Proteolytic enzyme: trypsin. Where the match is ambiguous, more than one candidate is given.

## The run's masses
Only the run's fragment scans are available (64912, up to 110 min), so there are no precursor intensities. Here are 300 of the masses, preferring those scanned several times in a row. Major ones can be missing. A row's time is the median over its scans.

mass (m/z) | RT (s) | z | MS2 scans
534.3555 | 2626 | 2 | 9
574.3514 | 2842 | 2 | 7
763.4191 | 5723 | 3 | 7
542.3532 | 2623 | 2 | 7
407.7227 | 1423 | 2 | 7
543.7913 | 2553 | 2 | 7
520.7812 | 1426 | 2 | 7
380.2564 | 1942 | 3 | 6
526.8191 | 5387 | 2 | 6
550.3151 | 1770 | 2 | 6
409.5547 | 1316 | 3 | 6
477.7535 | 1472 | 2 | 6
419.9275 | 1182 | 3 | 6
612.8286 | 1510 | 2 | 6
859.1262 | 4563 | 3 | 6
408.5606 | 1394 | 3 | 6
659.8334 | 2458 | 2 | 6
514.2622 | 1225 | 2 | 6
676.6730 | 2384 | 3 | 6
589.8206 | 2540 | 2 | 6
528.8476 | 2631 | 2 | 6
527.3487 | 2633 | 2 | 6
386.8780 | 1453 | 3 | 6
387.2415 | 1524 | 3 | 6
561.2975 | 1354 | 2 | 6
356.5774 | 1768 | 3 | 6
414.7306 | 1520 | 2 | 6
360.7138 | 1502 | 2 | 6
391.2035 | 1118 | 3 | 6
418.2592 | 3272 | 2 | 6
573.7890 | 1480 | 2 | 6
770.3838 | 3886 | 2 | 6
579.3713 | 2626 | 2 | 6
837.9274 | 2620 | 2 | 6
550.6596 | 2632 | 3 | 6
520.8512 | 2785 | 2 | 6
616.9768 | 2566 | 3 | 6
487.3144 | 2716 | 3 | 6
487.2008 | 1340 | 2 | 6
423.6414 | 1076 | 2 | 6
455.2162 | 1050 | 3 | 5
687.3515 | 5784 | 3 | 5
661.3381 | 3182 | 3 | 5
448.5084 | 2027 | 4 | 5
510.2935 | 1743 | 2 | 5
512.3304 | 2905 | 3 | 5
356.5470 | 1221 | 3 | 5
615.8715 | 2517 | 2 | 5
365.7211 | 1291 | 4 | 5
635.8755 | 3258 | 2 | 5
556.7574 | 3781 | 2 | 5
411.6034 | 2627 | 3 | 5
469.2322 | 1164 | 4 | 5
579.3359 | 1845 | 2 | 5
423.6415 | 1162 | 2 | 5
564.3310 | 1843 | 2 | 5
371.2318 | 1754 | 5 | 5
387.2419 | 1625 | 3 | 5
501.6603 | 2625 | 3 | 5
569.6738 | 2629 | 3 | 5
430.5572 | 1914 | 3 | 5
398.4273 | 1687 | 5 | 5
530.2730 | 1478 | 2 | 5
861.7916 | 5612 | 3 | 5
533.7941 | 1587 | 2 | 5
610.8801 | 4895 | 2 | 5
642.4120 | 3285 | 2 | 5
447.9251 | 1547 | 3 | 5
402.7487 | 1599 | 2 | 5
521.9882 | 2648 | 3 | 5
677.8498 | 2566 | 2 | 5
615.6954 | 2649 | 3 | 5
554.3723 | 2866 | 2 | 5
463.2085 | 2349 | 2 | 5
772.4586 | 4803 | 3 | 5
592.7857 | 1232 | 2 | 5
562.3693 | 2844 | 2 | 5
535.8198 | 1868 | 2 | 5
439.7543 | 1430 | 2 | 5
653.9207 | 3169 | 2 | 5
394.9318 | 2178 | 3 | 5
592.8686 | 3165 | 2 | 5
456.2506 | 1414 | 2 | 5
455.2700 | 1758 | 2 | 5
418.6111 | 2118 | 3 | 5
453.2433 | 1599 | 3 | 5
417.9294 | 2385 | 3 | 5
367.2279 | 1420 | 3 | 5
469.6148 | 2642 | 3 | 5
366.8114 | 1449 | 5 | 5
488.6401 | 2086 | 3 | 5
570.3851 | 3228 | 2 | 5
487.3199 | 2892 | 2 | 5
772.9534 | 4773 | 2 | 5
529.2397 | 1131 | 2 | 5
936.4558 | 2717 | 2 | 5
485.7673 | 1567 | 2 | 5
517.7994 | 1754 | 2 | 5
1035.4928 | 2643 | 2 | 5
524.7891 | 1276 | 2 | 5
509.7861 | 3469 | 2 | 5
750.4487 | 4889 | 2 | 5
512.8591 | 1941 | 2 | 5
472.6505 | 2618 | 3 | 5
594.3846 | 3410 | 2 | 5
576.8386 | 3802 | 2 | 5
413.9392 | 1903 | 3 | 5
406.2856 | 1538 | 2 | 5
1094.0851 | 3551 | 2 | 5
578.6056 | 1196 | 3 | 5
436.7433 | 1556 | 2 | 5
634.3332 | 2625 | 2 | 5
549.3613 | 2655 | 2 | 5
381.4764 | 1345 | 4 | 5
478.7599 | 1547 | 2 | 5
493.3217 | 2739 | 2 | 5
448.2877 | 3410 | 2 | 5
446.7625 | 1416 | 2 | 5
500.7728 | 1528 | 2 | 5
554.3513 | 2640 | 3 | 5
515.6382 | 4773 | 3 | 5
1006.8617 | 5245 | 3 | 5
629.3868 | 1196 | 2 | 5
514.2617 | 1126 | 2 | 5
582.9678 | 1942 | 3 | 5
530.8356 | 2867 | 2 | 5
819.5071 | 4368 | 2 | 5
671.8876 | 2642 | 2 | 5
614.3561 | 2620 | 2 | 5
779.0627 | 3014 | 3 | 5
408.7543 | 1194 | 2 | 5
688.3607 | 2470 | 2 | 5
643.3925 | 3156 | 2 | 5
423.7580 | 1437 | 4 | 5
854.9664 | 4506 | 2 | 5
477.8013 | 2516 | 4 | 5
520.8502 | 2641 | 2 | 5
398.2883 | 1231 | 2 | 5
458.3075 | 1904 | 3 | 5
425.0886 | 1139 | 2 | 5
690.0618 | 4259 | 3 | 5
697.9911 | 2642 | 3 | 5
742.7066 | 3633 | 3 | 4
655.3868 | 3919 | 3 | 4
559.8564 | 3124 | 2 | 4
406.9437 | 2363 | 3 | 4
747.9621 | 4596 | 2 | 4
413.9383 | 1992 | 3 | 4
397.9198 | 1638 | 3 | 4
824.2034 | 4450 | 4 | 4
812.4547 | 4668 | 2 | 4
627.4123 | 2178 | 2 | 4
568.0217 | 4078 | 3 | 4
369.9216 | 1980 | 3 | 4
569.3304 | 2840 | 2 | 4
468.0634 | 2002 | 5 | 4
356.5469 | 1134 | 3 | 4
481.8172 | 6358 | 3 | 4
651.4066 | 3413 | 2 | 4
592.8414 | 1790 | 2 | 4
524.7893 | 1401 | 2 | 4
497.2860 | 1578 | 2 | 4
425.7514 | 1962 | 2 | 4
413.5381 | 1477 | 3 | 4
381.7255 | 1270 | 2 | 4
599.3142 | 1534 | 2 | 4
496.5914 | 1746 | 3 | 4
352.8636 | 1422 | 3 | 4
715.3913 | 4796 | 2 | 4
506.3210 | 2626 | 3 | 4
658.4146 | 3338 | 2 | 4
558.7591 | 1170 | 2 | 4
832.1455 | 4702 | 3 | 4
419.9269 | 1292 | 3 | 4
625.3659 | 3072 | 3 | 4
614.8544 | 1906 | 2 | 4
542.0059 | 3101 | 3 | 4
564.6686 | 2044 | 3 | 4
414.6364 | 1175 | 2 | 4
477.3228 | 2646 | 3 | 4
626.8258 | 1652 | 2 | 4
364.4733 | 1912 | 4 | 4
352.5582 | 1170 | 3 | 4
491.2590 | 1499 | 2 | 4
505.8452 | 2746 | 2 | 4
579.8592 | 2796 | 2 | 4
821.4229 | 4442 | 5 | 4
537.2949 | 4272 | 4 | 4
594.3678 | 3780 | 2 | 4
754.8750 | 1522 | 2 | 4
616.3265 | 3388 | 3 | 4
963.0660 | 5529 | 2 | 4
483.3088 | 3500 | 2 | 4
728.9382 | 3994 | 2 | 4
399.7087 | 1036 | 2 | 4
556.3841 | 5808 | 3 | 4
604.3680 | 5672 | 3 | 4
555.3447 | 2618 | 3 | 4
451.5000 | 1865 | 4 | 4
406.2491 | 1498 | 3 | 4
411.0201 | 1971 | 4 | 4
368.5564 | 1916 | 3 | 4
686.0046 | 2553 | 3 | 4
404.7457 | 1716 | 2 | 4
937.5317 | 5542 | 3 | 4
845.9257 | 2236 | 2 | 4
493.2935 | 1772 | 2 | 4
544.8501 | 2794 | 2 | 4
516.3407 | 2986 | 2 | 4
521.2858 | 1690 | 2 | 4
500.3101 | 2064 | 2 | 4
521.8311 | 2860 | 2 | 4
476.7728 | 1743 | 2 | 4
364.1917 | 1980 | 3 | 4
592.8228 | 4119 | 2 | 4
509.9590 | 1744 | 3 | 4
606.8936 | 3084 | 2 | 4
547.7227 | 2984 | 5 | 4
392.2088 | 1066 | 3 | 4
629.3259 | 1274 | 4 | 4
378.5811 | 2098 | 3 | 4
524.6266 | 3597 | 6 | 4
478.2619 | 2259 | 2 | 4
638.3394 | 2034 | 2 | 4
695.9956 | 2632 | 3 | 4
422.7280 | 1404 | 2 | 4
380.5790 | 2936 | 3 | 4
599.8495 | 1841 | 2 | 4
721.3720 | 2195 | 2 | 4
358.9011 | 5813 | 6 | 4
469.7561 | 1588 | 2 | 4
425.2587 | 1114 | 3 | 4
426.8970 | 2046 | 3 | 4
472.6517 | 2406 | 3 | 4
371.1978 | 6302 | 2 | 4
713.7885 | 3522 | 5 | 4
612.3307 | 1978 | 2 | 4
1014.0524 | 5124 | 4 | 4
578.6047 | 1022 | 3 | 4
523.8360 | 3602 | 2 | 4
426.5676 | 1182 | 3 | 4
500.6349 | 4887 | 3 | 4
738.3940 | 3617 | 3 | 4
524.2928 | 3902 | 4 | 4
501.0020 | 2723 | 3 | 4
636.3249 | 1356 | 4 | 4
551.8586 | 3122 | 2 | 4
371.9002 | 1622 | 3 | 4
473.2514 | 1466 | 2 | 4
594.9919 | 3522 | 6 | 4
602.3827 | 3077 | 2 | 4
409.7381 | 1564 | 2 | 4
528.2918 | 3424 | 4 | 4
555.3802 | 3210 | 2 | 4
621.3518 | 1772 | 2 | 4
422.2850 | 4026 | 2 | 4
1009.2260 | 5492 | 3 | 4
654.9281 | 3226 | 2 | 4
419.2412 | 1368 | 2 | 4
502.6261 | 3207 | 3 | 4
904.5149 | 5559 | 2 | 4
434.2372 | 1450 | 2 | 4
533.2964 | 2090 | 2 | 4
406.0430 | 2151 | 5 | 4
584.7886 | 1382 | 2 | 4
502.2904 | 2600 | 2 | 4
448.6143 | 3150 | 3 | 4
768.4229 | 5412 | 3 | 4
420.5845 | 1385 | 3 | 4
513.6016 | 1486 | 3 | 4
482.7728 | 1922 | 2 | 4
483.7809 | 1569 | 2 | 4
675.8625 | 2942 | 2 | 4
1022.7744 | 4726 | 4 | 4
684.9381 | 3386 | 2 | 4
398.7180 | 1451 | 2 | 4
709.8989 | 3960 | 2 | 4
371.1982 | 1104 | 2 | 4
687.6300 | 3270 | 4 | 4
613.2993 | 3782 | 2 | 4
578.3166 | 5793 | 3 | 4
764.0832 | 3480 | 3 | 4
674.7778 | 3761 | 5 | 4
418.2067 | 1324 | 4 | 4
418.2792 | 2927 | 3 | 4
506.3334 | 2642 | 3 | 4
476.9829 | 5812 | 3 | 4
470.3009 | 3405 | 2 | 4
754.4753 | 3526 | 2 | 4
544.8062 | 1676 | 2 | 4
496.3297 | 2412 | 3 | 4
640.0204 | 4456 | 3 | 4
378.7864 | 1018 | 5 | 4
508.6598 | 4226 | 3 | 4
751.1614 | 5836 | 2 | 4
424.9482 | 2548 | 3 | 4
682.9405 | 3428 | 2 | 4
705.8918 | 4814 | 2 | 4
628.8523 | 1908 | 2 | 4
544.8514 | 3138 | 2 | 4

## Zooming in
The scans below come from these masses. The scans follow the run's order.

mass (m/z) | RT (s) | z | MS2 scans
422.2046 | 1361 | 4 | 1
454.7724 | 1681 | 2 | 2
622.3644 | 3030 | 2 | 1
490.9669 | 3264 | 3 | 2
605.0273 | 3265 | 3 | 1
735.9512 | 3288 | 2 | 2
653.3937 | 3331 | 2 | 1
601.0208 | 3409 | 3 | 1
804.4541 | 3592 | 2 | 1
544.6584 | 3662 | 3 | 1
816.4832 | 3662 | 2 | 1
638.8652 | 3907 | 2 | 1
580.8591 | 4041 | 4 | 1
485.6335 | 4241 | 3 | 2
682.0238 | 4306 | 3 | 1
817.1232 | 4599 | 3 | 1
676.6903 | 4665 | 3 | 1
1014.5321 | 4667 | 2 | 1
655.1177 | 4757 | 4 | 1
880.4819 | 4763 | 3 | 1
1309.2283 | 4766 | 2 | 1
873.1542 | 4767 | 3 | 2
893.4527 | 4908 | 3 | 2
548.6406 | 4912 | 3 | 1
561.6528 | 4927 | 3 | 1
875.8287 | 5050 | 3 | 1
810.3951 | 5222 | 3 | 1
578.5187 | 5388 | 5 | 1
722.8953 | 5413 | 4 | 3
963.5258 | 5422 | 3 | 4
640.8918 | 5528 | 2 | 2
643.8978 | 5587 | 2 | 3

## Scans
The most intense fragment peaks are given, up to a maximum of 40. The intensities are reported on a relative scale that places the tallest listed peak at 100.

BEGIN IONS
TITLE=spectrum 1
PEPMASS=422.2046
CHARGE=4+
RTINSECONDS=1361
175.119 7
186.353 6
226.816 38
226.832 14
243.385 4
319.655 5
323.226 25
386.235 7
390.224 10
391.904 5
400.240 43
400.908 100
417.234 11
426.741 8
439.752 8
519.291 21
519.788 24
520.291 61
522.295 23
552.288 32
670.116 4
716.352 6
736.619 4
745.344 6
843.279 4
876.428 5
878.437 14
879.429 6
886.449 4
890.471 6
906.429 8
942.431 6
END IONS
Likeliest peptide: no reliable match

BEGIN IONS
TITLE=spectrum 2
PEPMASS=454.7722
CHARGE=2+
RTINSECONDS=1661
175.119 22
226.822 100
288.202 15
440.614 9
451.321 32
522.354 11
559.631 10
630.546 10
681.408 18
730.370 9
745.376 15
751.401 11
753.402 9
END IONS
Likeliest peptide: none found

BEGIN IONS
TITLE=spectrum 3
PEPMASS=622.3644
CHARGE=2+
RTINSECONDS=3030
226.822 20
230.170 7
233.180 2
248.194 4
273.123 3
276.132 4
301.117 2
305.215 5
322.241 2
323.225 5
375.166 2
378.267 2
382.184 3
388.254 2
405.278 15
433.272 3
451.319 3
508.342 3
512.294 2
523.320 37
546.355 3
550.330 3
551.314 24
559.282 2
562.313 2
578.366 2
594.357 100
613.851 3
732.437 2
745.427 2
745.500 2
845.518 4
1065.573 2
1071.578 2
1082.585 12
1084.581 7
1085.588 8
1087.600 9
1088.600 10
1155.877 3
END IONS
Likeliest peptide: [+304.2071]-QIWLHSR
Reliability: 90%
Competing matches: -
Assignments: 305.22 -> intact tag | 382.18 -> y3-NH3+ | 405.28 -> a1+ | 433.27 -> b1+ | 512.29 -> y4+ | 546.36 -> b2+ | 613.85 -> prec-NH3++ | 732.44 -> b3+ | 845.52 -> b4+

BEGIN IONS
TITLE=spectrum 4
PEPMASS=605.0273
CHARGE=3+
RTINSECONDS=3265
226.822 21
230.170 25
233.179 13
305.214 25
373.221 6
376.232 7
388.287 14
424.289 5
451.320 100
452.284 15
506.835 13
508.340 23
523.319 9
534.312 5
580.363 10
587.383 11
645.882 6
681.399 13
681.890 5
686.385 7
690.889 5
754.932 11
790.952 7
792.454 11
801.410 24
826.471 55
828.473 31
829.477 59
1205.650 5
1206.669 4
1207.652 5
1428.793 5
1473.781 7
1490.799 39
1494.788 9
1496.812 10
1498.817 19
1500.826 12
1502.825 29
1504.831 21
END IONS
Likeliest peptide: [+304.2071]-FAYDK[+304.2071]EK[+304.2071]
Reliability: 99%
Competing matches: -
Assignments: 305.21 -> intact tag | 424.29 -> a1+ | 451.32 -> y1+ | 452.28 -> b1+ | 506.84 -> y3++ | 523.32 -> b2+ | 580.36 -> y2+ | 645.88 -> y5++ | 681.40 -> y6++ | 686.39 -> b3+ | 801.41 -> b4+

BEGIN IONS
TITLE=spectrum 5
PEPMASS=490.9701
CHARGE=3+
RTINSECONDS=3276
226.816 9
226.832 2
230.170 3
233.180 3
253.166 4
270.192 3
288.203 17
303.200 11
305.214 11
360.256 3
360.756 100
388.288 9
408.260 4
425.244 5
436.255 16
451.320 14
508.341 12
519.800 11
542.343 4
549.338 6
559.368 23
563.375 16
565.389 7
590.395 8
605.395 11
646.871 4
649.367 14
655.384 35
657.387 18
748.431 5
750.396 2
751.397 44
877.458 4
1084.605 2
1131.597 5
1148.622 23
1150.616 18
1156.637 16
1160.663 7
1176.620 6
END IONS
Likeliest peptide: [+304.2071]-MISDIRK[+304.2071]
Reliability: 80%
Competing matches: -
Assignments: 305.21 -> intact tag | 360.76 -> y3++ | 408.26 -> a1+ | 436.26 -> b1+ | 451.32 -> y1+ | 549.34 -> b2+ | 590.40 -> y2-NH3+ | 751.40 -> b4+

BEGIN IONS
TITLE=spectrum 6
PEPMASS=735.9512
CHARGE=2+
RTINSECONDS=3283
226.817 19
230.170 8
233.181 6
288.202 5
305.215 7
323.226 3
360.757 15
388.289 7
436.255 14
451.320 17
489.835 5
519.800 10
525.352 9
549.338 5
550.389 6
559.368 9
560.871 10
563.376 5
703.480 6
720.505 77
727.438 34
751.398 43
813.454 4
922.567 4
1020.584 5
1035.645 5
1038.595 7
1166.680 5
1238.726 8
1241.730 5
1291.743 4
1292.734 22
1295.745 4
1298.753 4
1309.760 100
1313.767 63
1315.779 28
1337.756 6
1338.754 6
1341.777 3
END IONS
Likeliest peptide: [+304.2071]-MISDIRK[+304.2071]
Reliability: 90%
Competing matches: -
Assignments: 305.22 -> intact tag | 436.26 -> b1+ | 451.32 -> y1+ | 549.34 -> b2+ | 703.48 -> y3-NH3+ | 720.51 -> y3+ | 727.44 -> prec-NH3++ | 751.40 -> b4+ | 922.57 -> y5+ | 1020.58 -> b6+ | 1035.65 -> y6+

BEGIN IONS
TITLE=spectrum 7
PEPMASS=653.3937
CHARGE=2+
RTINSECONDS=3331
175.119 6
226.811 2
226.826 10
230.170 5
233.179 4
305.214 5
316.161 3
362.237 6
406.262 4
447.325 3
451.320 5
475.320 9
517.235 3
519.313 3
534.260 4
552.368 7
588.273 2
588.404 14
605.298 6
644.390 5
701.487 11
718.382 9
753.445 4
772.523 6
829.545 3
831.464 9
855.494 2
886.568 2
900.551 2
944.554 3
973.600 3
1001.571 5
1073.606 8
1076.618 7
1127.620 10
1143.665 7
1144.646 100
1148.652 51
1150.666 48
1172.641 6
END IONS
Likeliest peptide: [+304.2071]-GIILAGGSGTR
Reliability: 99%
Competing matches: -
Assignments: 175.12 -> y1+ | 305.21 -> intact tag | 316.16 -> y3-NH3+ | 362.24 -> b1+ | 447.33 -> a2+ | 475.32 -> b2+ | 517.24 -> y6-NH3+ | 534.26 -> y6+ | 588.27 -> y7-NH3+ | 588.40 -> b3+ | 605.30 -> y7+ | 644.39 -> prec-H2O++ | 701.49 -> b4+ | 718.38 -> y8+ | 772.52 -> b5+ | 829.55 -> b6+ | 831.46 -> y9+ | 886.57 -> b7+ | 944.55 -> y10+ | 973.60 -> b8+

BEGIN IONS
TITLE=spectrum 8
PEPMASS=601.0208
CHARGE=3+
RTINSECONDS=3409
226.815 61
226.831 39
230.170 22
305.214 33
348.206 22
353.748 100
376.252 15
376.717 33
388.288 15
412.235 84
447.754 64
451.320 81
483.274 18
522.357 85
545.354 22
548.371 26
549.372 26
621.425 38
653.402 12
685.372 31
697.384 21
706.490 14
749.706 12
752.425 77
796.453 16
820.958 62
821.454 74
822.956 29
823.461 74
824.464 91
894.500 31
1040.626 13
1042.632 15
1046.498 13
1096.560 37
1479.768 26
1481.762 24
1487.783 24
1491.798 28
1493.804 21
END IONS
Likeliest peptide: [+304.2071]-YLGGGAAAGSAVAK[+304.2071]
Reliability: 90%
Competing matches: -
Assignments: 305.21 -> intact tag | 451.32 -> y1+ | 522.36 -> y2+ | 621.43 -> y3+ | 752.43 -> b5+ | 823.46 -> b6+ | 894.50 -> b7+

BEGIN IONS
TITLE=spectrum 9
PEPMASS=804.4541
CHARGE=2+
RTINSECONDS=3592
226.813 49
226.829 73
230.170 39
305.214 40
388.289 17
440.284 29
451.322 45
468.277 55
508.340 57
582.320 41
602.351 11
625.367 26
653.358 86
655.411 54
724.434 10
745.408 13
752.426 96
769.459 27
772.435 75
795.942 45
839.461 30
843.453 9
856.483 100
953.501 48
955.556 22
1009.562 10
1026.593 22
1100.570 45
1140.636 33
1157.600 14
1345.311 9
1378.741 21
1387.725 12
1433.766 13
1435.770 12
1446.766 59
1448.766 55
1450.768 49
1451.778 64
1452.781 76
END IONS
Likeliest peptide: [+304.2071]-YNAVSNFGK[+304.2071]
Reliability: 99%
Competing matches: -
Assignments: 305.21 -> intact tag | 440.28 -> a1+ | 451.32 -> y1+ | 468.28 -> b1+ | 508.34 -> y2+ | 582.32 -> b2+ | 625.37 -> a3+ | 653.36 -> b3+ | 655.41 -> y3+ | 724.43 -> a4+ | 752.43 -> b4+ | 769.46 -> y4+ | 795.94 -> prec-NH3++ | 839.46 -> b5+ | 856.48 -> y5+ | 953.50 -> b6+ | 955.56 -> y6+ | 1009.56 -> y7-NH3+ | 1026.59 -> y7+ | 1100.57 -> b7+ | 1140.64 -> y8+ | 1157.60 -> b8+

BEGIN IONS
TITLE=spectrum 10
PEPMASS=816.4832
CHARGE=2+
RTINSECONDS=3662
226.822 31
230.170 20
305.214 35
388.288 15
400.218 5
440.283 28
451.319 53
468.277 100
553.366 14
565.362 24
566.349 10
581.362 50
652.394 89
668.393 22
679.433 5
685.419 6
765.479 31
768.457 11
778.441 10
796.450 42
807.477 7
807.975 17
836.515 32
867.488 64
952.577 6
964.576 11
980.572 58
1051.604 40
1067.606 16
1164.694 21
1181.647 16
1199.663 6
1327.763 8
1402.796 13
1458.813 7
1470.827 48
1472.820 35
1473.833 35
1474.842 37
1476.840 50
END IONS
Likeliest peptide: [+304.2071]-YISQAISNK[+304.2071]
Reliability: 99%
Competing matches: -
Assignments: 305.21 -> intact tag | 400.22 -> int. ISQA | 440.28 -> a1+ | 451.32 -> y1+ | 468.28 -> b1+ | 553.37 -> a2+ | 565.36 -> y2+ | 581.36 -> b2+ | 652.39 -> y3+ | 668.39 -> b3+ | 765.48 -> y4+ | 768.46 -> a4+ | 778.44 -> b4-H2O+ | 796.45 -> b4+ | 807.48 -> prec-H2O++ | 807.98 -> prec-NH3++ | 836.52 -> y5+ | 867.49 -> b5+ | 952.58 -> a6+ | 964.58 -> y6+ | 980.57 -> b6+ | 1051.60 -> y7+ | 1067.61 -> b7+ | 1164.69 -> y8+ | 1181.65 -> b8+

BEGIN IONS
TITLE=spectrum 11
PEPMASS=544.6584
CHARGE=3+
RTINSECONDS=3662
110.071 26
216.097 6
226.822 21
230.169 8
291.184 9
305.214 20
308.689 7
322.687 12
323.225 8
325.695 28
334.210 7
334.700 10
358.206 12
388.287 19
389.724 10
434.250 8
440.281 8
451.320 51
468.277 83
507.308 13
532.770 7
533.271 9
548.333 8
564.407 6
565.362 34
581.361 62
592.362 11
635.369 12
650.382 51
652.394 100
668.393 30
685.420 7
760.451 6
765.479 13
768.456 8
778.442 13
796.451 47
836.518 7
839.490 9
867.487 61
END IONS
The same neutral mass as scan 10, in a different charge state and at about the same time. Recurring here: scan 10's b3+, b4+, b5+, y1+, y2+, y3+, y4+ and y5+.
Likeliest peptide: [+304.2071]-YISQAISNK[+304.2071]
Reliability: 99%
Competing matches: -
Assignments: 216.10 -> int. SQ | 305.21 -> intact tag | 440.28 -> a1+ | 451.32 -> y1+ | 468.28 -> b1+ | 548.33 -> y2-NH3+ | 565.36 -> y2+ | 581.36 -> b2+ | 635.37 -> y3-NH3+ | 650.38 -> b3-H2O+ | 652.39 -> y3+ | 668.39 -> b3+ | 765.48 -> y4+ | 768.46 -> a4+ | 778.44 -> b4-H2O+ | 796.45 -> b4+ | 836.52 -> y5+ | 839.49 -> a5+ | 867.49 -> b5+

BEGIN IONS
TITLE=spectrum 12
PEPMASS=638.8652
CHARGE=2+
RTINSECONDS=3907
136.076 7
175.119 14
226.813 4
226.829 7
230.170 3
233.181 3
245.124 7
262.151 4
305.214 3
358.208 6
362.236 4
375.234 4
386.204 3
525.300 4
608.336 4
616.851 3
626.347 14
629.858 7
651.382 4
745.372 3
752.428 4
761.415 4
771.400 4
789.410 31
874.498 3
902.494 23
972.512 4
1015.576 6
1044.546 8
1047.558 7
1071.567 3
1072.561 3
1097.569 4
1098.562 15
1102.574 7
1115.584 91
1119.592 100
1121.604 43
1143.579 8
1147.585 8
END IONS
Likeliest peptide: [+304.2071]-GYTYLLSR
Reliability: 99%
Competing matches: -
Assignments: 136.08 -> immonium Y | 175.12 -> y1+ | 245.12 -> y2-NH3+ | 262.15 -> y2+ | 305.21 -> intact tag | 358.21 -> y3-NH3+ | 362.24 -> b1+ | 375.23 -> y3+ | 525.30 -> b2+ | 608.34 -> b3-H2O+ | 626.35 -> b3+ | 629.86 -> prec-H2O++ | 651.38 -> y5+ | 752.43 -> y6+ | 761.42 -> a4+ | 771.40 -> b4-H2O+ | 789.41 -> b4+ | 874.50 -> a5+ | 902.49 -> b5+ | 1015.58 -> b6+

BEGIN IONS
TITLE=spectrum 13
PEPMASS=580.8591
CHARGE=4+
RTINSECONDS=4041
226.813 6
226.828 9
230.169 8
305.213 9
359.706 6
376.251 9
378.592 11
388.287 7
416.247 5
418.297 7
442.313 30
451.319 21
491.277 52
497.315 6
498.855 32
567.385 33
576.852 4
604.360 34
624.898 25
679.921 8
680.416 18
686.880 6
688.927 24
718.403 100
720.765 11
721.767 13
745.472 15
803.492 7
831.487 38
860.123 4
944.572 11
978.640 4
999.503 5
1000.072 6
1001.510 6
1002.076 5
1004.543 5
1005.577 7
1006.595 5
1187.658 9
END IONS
Likeliest peptide: [+304.2071]-ADINLLQDHLK[+304.2071]K[+304.2071]
Reliability: 99%
Competing matches: -
Assignments: 305.21 -> intact tag | 376.25 -> b1+ | 378.59 -> y4+++ | 442.31 -> y2++ | 451.32 -> y1+ | 491.28 -> b2+ | 497.32 -> y7+++ | 498.86 -> y3++ | 567.39 -> y4++ | 604.36 -> b3+ | 624.90 -> y5++ | 679.92 -> y6-H2O++ | 680.42 -> y6-NH3++ | 688.93 -> y6++ | 718.40 -> b4+ | 745.47 -> y7++ | 803.49 -> a5+ | 831.49 -> b5+ | 944.57 -> b6+ | 1187.66 -> b8+

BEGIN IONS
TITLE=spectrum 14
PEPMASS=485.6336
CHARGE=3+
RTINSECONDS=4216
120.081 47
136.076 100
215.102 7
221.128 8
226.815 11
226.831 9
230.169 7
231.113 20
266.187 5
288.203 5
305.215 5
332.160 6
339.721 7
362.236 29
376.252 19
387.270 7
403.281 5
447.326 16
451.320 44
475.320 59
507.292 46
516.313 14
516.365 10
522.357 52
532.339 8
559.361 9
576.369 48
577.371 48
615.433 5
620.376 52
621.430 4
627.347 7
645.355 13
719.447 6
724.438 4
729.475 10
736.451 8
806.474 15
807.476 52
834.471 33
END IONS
Likeliest peptide: [+304.2071]-AMLVDVAK[+304.2071]
Reliability: 99%
Competing matches: -
Assignments: 305.22 -> intact tag | 376.25 -> b1+ | 451.32 -> y1+ | 507.29 -> b2+ | 522.36 -> y2+ | 620.38 -> b3+ | 621.43 -> y3+ | 719.45 -> b4+ | 736.45 -> y4+ | 806.47 -> a5+ | 834.47 -> b5+

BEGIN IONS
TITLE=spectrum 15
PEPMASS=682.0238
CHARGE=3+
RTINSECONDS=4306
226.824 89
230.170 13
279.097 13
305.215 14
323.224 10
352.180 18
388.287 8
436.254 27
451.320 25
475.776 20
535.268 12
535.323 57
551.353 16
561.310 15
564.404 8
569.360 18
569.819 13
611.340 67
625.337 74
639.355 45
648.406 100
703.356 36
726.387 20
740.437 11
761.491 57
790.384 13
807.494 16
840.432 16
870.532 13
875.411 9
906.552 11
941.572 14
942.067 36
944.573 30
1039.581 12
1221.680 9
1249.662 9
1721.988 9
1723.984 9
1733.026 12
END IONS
Likeliest peptide: [+304.2071]-MVLIYDTNSPAVNM[+15.9949]R
Reliability: 99%
Competing matches: -
Assignments: 305.22 -> intact tag | 352.18 -> y6++ | 436.25 -> b1+ | 535.27 -> y4+ | 535.32 -> b2+ | 639.36 -> y6-CH4SO+ | 648.41 -> b3+ | 703.36 -> y6+ | 726.39 -> y7-CH4SO+ | 761.49 -> b4+ | 790.38 -> y7+ | 840.43 -> y8-CH4SO+ | 906.55 -> b5-H2O+ | 1039.58 -> b6+

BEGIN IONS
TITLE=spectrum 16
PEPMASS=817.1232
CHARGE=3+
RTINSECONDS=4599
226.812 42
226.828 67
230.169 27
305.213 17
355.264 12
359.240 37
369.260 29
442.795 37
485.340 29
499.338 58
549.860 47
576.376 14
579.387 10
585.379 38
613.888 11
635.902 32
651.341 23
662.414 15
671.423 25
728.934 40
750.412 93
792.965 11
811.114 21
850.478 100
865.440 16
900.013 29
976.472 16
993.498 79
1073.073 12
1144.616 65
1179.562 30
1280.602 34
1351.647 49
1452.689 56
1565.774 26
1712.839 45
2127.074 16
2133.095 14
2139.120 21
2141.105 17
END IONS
Likeliest peptide: [+304.2071]-K[+304.2071]FLTATADQDVYEALR
Reliability: 99%
Competing matches: -
Assignments: 305.21 -> intact tag | 359.24 -> y3+ | 369.26 -> b1++ | 442.80 -> b2++ | 499.34 -> b3++ | 549.86 -> b4++ | 576.38 -> b5-H2O++ | 585.38 -> b5++ | 635.90 -> b6++ | 651.34 -> y5+ | 662.41 -> b7-H2O++ | 671.42 -> b7++ | 728.93 -> b8++ | 750.41 -> y6+ | 792.97 -> b9++ | 811.11 -> prec-H2O+++ | 850.48 -> b10++ | 865.44 -> y7+ | 900.01 -> b11++ | 976.47 -> y8-NH3+ | 993.50 -> y8+ | 1073.07 -> b14-NH3++ | 1179.56 -> y10+ | 1280.60 -> y11+ | 1351.65 -> y12+ | 1452.69 -> y13+ | 1565.77 -> y14+ | 1712.84 -> y15+

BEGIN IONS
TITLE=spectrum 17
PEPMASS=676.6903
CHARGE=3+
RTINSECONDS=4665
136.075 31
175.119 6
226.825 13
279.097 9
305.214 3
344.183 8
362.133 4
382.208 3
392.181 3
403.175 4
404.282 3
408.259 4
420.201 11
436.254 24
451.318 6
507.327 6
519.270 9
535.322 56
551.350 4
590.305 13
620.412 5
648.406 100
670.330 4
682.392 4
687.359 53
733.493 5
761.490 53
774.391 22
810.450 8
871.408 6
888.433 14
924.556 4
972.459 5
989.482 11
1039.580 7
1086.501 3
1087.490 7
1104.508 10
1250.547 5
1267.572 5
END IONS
Against scan 15, this peptide measures about 16.00 Da lighter. The peaks in common include that scan's b1+, b2+, b3+, b4+ and b6+. Shifted by that mass, divided by the ion's charge: that scan's y4+ to 519.27, y6+ to 687.36, y6++ to 344.18, y7+ to 774.39.
Likeliest peptide: [+304.2071]-MVLIYDTNSPAVNMR
Reliability: 99%
Competing matches: -
Assignments: 136.08 -> immonium Y | 175.12 -> y1+ | 279.10 -> int. YD | 305.21 -> intact tag | 344.18 -> y6++ | 382.21 -> int. PAVN | 392.18 -> int. IYD | 403.18 -> y3-NH3+ | 408.26 -> a1+ | 420.20 -> y3+ | 436.25 -> b1+ | 507.33 -> a2+ | 519.27 -> y4+ | 535.32 -> b2+ | 590.31 -> y5+ | 620.41 -> a3+ | 648.41 -> b3+ | 670.33 -> y6-NH3+ | 687.36 -> y6+ | 733.49 -> a4+ | 761.49 -> b4+ | 774.39 -> y7+ | 871.41 -> y8-NH3+ | 888.43 -> y8+ | 924.56 -> b5+ | 972.46 -> y9-NH3+ | 989.48 -> y9+ | 1039.58 -> b6+ | 1086.50 -> y10-H2O+ | 1087.49 -> y10-NH3+ | 1104.51 -> y10+ | 1250.55 -> y11-NH3+ | 1267.57 -> y11+

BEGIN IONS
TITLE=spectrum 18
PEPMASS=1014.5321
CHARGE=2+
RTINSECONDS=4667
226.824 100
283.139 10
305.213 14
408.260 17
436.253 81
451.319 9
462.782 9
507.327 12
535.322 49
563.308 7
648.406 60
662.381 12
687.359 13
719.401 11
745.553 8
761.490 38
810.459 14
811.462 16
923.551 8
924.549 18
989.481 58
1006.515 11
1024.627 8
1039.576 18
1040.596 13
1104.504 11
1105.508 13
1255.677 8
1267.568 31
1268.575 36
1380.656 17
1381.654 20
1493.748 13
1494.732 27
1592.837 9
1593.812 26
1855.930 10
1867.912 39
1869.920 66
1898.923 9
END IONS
Same neutral mass as scan 17, at another charge and at about the same time. Shared peaks include that scan's b3+, b4+, b5+, b6+, y6+, y9+, y10+ and y11+.
Likeliest peptide: [+304.2071]-MVLIYDTNSPAVNMR
Reliability: 99%
Competing matches: -
Assignments: 305.21 -> intact tag | 408.26 -> a1+ | 436.25 -> b1+ | 507.33 -> a2+ | 535.32 -> b2+ | 648.41 -> b3+ | 687.36 -> y6+ | 761.49 -> b4+ | 924.55 -> b5+ | 989.48 -> y9+ | 1039.58 -> b6+ | 1104.50 -> y10+ | 1105.51 -> y10+ isotope | 1267.57 -> y11+ | 1268.58 -> y11+ isotope | 1380.66 -> y12+ | 1381.65 -> y12+ isotope | 1493.75 -> y13+
Apparently also in the isolation window: [+304.2071]-NSGVGPLSAANFNSPGQIVISGSQK[+304.2071], charge 3, m/z 1013.22; its peaks: 451.32 -> y1+ | 563.31 -> b3+ | 662.38 -> b4+ | 719.40 -> b5+ | 810.46 -> y5+ | 923.55 -> y6+

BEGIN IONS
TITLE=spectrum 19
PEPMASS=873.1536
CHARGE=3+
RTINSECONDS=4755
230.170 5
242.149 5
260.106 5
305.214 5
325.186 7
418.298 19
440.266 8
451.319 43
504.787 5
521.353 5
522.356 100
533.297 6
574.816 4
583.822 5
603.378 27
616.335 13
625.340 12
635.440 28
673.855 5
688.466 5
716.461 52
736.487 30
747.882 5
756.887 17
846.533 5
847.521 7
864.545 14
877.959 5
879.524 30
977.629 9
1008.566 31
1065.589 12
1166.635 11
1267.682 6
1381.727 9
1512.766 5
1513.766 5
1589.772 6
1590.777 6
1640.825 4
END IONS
Likeliest peptide: [+304.2071]-IGQIYEGTTNMQLQTIAK[+304.2071]
Reliability: 99%
Competing matches: -
Assignments: 242.15 -> int. QI | 260.11 -> int. MQ | 305.21 -> intact tag | 418.30 -> b1+ | 451.32 -> y1+ | 522.36 -> y2+ | 603.38 -> b3+ | 635.44 -> y3+ | 688.47 -> a4+ | 716.46 -> b4+ | 736.49 -> y4+ | 846.53 -> y5-H2O+ | 847.52 -> y5-NH3+ | 864.55 -> y5+ | 879.52 -> b5+ | 977.63 -> y6+ | 1008.57 -> b6+ | 1065.59 -> b7+ | 1166.64 -> b8+ | 1267.68 -> b9+ | 1381.73 -> b10+ | 1512.77 -> b11+ | 1513.77 -> b11+ isotope | 1640.83 -> b12+

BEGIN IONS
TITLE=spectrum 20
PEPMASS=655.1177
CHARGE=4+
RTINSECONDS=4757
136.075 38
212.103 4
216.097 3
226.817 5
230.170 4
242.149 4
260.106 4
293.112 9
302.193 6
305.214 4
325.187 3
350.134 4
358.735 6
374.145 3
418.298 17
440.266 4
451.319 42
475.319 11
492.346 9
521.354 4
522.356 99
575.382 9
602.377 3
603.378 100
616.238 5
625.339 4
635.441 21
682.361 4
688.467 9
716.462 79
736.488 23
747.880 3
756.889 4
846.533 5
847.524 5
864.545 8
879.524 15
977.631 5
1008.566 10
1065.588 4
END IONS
The same neutral mass as scan 19, in a different charge state and at about the same time. Recurring here: scan 19's b6+, b7+, y1+, y2+, y3+, y4+, y5+ and y6+.
Likeliest peptide: [+304.2071]-IGQIYEGTTNMQLQTIAK[+304.2071]
Reliability: 99%
Competing matches: -
Assignments: 136.08 -> immonium Y | 216.10 -> int. TN | 242.15 -> int. QI | 260.11 -> int. MQ | 293.11 -> int. YE | 305.21 -> intact tag | 350.13 -> int. YEG | 418.30 -> b1+ | 451.32 -> y1+ | 475.32 -> b2+ | 522.36 -> y2+ | 575.38 -> a3+ | 603.38 -> b3+ | 635.44 -> y3+ | 688.47 -> a4+ | 716.46 -> b4+ | 736.49 -> y4+ | 846.53 -> y5-H2O+ | 847.52 -> y5-NH3+ | 864.55 -> y5+ | 879.52 -> b5+ | 977.63 -> y6+ | 1008.57 -> b6+ | 1065.59 -> b7+

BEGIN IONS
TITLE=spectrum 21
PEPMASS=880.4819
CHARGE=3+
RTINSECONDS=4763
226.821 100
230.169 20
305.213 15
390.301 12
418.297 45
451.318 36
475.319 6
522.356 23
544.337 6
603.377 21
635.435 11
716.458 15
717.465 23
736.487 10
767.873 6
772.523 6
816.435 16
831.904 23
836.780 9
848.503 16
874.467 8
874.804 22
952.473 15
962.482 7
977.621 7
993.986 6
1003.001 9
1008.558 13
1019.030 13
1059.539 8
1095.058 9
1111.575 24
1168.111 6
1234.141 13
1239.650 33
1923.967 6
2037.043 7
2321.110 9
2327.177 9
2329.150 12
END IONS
Likeliest peptide: unknown

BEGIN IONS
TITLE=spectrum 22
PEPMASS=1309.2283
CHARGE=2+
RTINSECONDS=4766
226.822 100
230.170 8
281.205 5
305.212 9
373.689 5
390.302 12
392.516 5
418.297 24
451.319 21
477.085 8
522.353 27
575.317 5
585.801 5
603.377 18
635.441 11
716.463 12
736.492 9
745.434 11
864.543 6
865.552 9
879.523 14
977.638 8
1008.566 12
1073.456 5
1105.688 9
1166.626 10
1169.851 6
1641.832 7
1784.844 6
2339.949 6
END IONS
Same neutral mass as scan 20, in a different charge state and at about the same time. Recurring here: that scan's b5+, b6+, y1+, y2+, y3+, y4+, y5+ and y6+.
Likeliest peptide: [+304.2071]-IGQIYEGTTNMQLQTIAK[+304.2071]
Reliability: 99%
Competing matches: -
Assignments: 305.21 -> intact tag | 390.30 -> a1+ | 418.30 -> b1+ | 451.32 -> y1+ | 522.35 -> y2+ | 603.38 -> b3+ | 635.44 -> y3+ | 716.46 -> b4+ | 736.49 -> y4+ | 864.54 -> y5+ | 879.52 -> b5+ | 977.64 -> y6+ | 1008.57 -> b6+ | 1105.69 -> y7+ | 1166.63 -> b8+

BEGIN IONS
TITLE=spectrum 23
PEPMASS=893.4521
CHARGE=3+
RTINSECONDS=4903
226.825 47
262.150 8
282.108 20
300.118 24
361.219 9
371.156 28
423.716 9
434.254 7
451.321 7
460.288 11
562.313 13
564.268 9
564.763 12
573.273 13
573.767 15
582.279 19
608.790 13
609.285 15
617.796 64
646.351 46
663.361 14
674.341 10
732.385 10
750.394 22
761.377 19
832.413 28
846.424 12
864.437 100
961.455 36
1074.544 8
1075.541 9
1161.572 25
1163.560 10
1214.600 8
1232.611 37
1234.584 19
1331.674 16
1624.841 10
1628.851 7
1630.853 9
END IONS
Likeliest peptide: [+304.2071]-EQTSNPSDALVASLEADGEVVSR
Reliability: 99%
Competing matches: -
Assignments: 262.15 -> y2+ | 282.11 -> int. PSD-H2O | 300.12 -> int. PSD | 361.22 -> y3+ | 371.16 -> int. PSDA | 434.25 -> b1+ | 460.29 -> y4+ | 562.31 -> b2+ | 646.35 -> y6+ | 663.36 -> b3+ | 732.39 -> b4-H2O+ | 750.39 -> b4+ | 761.38 -> y7+ | 832.41 -> y8+ | 846.42 -> b5-H2O+ | 864.44 -> b5+ | 961.46 -> y9+ | 1074.54 -> y10+ | 1075.54 -> y10+ isotope | 1161.57 -> y11+ | 1214.60 -> y12-H2O+ | 1232.61 -> y12+ | 1234.58 -> b9+ | 1331.67 -> y13+

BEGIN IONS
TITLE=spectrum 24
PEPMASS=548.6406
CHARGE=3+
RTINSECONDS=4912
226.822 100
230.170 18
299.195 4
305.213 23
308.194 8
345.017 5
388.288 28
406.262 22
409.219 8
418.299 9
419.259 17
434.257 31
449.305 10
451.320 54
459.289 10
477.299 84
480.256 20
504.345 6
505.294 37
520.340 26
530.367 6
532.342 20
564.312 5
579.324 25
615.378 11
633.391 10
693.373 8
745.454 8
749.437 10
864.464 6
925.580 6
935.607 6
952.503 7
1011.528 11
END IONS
Likeliest peptide: [+304.2071]-NITFDGLVAAYR
Reliability: 99%
Competing matches: -
Assignments: 305.21 -> intact tag | 409.22 -> y3+ | 419.26 -> b1+ | 480.26 -> y4+ | 504.35 -> a2+ | 532.34 -> b2+ | 579.32 -> y5+ | 615.38 -> b3-H2O+ | 633.39 -> b3+ | 749.44 -> y7+ | 864.46 -> y8+ | 952.50 -> b6+ | 1011.53 -> y9+

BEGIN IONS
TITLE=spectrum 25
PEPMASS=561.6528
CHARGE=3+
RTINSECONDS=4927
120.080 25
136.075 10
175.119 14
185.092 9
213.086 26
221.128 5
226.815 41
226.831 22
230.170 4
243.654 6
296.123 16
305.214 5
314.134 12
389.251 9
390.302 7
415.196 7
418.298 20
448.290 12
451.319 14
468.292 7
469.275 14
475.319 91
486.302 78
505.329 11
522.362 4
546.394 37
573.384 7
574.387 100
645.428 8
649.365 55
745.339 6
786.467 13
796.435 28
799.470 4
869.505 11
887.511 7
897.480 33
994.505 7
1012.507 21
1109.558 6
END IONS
Likeliest peptide: [+304.2071]-LGVPDTFYPTLR
Reliability: 99%
Competing matches: -
Assignments: 120.08 -> immonium F | 136.08 -> immonium Y | 175.12 -> y1+ | 185.09 -> int. PD-CO | 213.09 -> int. PD | 243.65 -> y4++ | 296.12 -> int. PDT-H2O | 305.21 -> intact tag | 314.13 -> int. PDT | 389.25 -> y3+ | 390.30 -> a1+ | 418.30 -> b1+ | 468.29 -> y4-H2O+ | 469.28 -> y4-NH3+ | 475.32 -> b2+ | 486.30 -> y4+ | 546.39 -> a3+ | 574.39 -> b3+ | 649.37 -> y5+ | 786.47 -> b5+ | 796.44 -> y6+ | 869.51 -> b6-H2O+ | 887.51 -> b6+ | 897.48 -> y7+ | 994.51 -> y8-H2O+ | 1012.51 -> y8+ | 1109.56 -> y9+

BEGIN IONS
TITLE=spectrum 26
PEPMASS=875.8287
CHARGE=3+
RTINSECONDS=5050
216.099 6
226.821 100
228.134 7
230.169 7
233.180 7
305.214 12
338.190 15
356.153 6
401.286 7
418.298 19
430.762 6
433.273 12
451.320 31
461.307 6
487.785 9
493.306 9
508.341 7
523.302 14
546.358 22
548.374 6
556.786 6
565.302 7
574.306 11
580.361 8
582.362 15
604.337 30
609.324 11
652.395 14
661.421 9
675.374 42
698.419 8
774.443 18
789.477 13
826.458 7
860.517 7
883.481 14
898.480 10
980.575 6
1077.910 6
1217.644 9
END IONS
Likeliest peptide: [+304.2071]-GVSLQANAGDVISIIGSSGSGK[+304.2071]
Reliability: 90%
Competing matches: -
Assignments: 305.21 -> intact tag | 451.32 -> y1+ | 461.31 -> b2+ | 508.34 -> y2+ | 652.40 -> y4+ | 661.42 -> b4+ | 789.48 -> b5+ | 826.46 -> y6+ | 860.52 -> b6+ | 883.48 -> y7+ | 1217.64 -> b10+

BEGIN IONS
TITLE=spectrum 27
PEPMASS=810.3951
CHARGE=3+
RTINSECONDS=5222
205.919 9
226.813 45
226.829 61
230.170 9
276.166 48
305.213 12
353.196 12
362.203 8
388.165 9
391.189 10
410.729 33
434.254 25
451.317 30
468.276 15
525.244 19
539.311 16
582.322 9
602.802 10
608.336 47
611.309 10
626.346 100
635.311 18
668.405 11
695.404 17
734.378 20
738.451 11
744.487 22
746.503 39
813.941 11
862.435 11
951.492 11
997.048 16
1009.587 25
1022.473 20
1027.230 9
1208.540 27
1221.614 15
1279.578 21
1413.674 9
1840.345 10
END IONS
Likeliest peptide: [+304.2071]-YASPPMAQAWC[+57.0215]QVMLDTR
Reliability: 99%
Competing matches: -
Assignments: 276.17 -> y2+ | 305.21 -> intact tag | 391.19 -> y3+ | 468.28 -> b1+ | 525.24 -> int. PPMAQ | 539.31 -> b2+ | 608.34 -> b3-H2O+ | 626.35 -> b3+ | 635.31 -> y5+ | 734.38 -> y6+ | 862.44 -> y7+ | 951.49 -> b6+ | 1022.47 -> y8+ | 1208.54 -> y9+ | 1221.61 -> b9+ | 1279.58 -> y10+

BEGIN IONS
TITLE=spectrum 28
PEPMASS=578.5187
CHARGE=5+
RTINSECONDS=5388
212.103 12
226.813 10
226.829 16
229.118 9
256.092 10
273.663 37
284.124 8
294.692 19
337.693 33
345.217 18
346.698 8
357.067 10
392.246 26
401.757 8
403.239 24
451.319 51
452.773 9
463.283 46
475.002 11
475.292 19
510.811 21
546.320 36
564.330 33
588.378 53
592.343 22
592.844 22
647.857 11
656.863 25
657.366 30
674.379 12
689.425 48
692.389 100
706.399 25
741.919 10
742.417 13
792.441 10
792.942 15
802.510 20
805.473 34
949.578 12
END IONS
Likeliest peptide: [+304.2071]-SATQLVDSAQTAVEYAFLTHK[+304.2071]
Reliability: 99%
Competing matches: -
Assignments: 229.12 -> int. VE | 294.69 -> y2++ | 345.22 -> y3++ | 392.25 -> b1+ | 401.76 -> y4++ | 451.32 -> y1+ | 463.28 -> b2+ | 475.29 -> y5++ | 510.81 -> y6++ | 546.32 -> b3-H2O+ | 564.33 -> b3+ | 588.38 -> y2+ | 592.34 -> y7++ | 592.84 -> y7++ isotope | 647.86 -> y8-H2O++ | 656.86 -> y8++ | 657.37 -> y8++ isotope | 674.38 -> b4-H2O+ | 689.43 -> y3+ | 692.39 -> b4+ | 706.40 -> y9++ | 741.92 -> y10++ | 742.42 -> y10++ isotope | 792.44 -> y11++ | 792.94 -> y11++ isotope | 802.51 -> y4+ | 805.47 -> b5+ | 949.58 -> y5+

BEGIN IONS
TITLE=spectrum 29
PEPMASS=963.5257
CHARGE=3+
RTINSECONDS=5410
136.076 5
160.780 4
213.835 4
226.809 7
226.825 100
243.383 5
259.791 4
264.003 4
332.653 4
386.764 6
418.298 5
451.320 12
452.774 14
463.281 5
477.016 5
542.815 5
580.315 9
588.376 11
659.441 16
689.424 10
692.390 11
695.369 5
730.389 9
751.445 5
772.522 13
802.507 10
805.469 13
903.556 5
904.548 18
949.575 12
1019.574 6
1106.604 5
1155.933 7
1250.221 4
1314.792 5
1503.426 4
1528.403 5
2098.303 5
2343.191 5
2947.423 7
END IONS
The same neutral mass as scan 28, in a different charge state and at about the same time. The peaks in common include scan 28's b2+, b4+, b5+, y1+, y2+, y3+, y4+ and y5+.
Likeliest peptide: [+304.2071]-SATQLVDSAQTAVEYAFLTHK[+304.2071]
Reliability: 99%
Competing matches: -
Assignments: 136.08 -> immonium Y | 451.32 -> y1+ | 463.28 -> b2+ | 588.38 -> y2+ | 689.42 -> y3+ | 692.39 -> b4+ | 802.51 -> y4+ | 805.47 -> b5+ | 904.55 -> b6+ | 949.58 -> y5+ | 1019.57 -> b7+ | 1106.60 -> b8+

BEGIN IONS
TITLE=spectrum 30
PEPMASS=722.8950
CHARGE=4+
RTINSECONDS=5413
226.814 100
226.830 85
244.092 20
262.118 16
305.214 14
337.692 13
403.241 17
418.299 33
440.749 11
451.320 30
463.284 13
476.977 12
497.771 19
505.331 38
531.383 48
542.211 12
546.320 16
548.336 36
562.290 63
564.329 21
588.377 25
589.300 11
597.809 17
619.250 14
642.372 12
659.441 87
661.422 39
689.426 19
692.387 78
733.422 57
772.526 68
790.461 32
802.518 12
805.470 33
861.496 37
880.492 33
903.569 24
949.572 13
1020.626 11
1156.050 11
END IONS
The same neutral mass as scan 29, in a different charge state and at about the same time. Shared peaks include scan 29's b2+, b4+, b5+, y1+, y2+, y3+, y4+ and y5+.
Likeliest peptide: [+304.2071]-SATQLVDSAQTAVEYAFLTHK[+304.2071]
Reliability: 99%
Competing matches: -
Assignments: 305.21 -> intact tag | 451.32 -> y1+ | 463.28 -> b2+ | 546.32 -> b3-H2O+ | 564.33 -> b3+ | 588.38 -> y2+ | 689.43 -> y3+ | 692.39 -> b4+ | 802.52 -> y4+ | 805.47 -> b5+ | 949.57 -> y5+ | 1020.63 -> y6+

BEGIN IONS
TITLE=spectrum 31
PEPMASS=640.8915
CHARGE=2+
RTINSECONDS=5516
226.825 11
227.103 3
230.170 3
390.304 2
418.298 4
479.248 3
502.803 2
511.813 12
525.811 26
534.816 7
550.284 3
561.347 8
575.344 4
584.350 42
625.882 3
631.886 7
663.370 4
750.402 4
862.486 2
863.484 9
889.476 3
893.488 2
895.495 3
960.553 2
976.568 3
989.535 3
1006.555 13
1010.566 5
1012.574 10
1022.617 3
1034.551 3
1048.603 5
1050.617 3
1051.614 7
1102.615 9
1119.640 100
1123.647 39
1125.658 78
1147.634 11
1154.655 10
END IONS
Likeliest peptide: [+304.2071]-IISLAPEVL plus a sodium ion in place of a proton (+21.982 Da), site not determined
Reliability: 40%
Competing matches: -
Assignments: 390.30 -> a1+ | 418.30 -> b1+ | 479.25 -> y4+ | 550.28 -> y5+ | 631.89 -> prec-H2O++ | 663.37 -> y6+ | 750.40 -> y7+ | 863.48 -> y8+ | 1022.62 -> a7+ | 1050.62 -> b7+

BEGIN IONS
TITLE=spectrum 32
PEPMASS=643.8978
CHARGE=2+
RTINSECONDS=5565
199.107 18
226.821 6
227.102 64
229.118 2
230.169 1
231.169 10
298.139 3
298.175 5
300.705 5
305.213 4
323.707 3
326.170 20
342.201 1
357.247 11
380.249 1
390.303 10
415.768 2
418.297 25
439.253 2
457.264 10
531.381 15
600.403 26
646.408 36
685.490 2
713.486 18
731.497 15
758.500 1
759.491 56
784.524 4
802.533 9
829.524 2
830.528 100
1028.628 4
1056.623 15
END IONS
Likeliest peptide: [+304.2071]-IIS[+27.9949]LAPEVL
Reliability: 90%
Competing matches: -
Assignments: 199.11 -> int. PE-CO | 227.10 -> int. PE | 229.12 -> int. IS[+27.9949] | 231.17 -> y2+ | 298.14 -> int. APE | 305.21 -> intact tag | 326.17 -> int. PEV | 342.20 -> y3-H2O+ | 390.30 -> a1+ | 418.30 -> b1+ | 439.25 -> y4-H2O+ | 457.26 -> y4+ | 531.38 -> b2+ | 646.41 -> b3+ | 731.50 -> a4+ | 759.49 -> b4+ | 802.53 -> a5+ | 830.53 -> b5+ | 1028.63 -> a7+ | 1056.62 -> b7+

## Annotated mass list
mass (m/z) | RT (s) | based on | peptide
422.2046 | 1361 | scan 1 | unlabelled
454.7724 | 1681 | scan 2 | unlabelled
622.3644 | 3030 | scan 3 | [+304.2071]-QIWLHSR
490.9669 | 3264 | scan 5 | [+304.2071]-MISDIRK[+304.2071] (uncertain)
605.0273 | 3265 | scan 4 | [+304.2071]-FAYDK[+304.2071]EK[+304.2071]
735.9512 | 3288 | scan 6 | [+304.2071]-MISDIRK[+304.2071]
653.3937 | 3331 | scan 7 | [+304.2071]-GIILAGGSGTR
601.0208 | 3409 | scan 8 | [+304.2071]-YLGGGAAAGSAVAK[+304.2071]
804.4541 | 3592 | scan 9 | [+304.2071]-YNAVSNFGK[+304.2071]
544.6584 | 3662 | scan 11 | [+304.2071]-YISQAISNK[+304.2071]
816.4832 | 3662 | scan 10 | [+304.2071]-YISQAISNK[+304.2071]
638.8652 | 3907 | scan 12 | [+304.2071]-GYTYLLSR
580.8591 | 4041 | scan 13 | [+304.2071]-ADINLLQDHLK[+304.2071]K[+304.2071]
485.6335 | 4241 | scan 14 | [+304.2071]-AMLVDVAK[+304.2071]
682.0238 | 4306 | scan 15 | [+304.2071]-MVLIYDTNSPAVNM[+15.9949]R
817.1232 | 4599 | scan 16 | [+304.2071]-K[+304.2071]FLTATADQDVYEALR
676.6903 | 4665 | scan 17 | [+304.2071]-MVLIYDTNSPAVNMR
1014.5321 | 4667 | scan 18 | [+304.2071]-MVLIYDTNSPAVNMR
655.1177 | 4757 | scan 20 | [+304.2071]-IGQIYEGTTNMQLQTIAK[+304.2071]
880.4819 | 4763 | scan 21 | unlabelled
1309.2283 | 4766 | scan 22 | [+304.2071]-IGQIYEGTTNMQLQTIAK[+304.2071]
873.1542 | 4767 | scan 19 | [+304.2071]-IGQIYEGTTNMQLQTIAK[+304.2071]
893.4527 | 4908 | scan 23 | [+304.2071]-EQTSNPSDALVASLEADGEVVSR
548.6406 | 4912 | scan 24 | [+304.2071]-NITFDGLVAAYR
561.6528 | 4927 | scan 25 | [+304.2071]-LGVPDTFYPTLR
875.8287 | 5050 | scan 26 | [+304.2071]-GVSLQANAGDVISIIGSSGSGK[+304.2071]
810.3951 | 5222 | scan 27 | [+304.2071]-YASPPMAQAWC[+57.0215]QVMLDTR
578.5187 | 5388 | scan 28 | [+304.2071]-SATQLVDSAQTAVEYAFLTHK[+304.2071]
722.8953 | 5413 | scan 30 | [+304.2071]-SATQLVDSAQTAVEYAFLTHK[+304.2071]
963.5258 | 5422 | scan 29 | [+304.2071]-SATQLVDSAQTAVEYAFLTHK[+304.2071]
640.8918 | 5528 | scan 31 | [+304.2071]-IISLAPEVL and a sodium ion in place of a proton (+21.982 Da), position not fixed by the fragments (only a guess)
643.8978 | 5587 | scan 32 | [+304.2071]-IIS[+27.9949]LAPEVL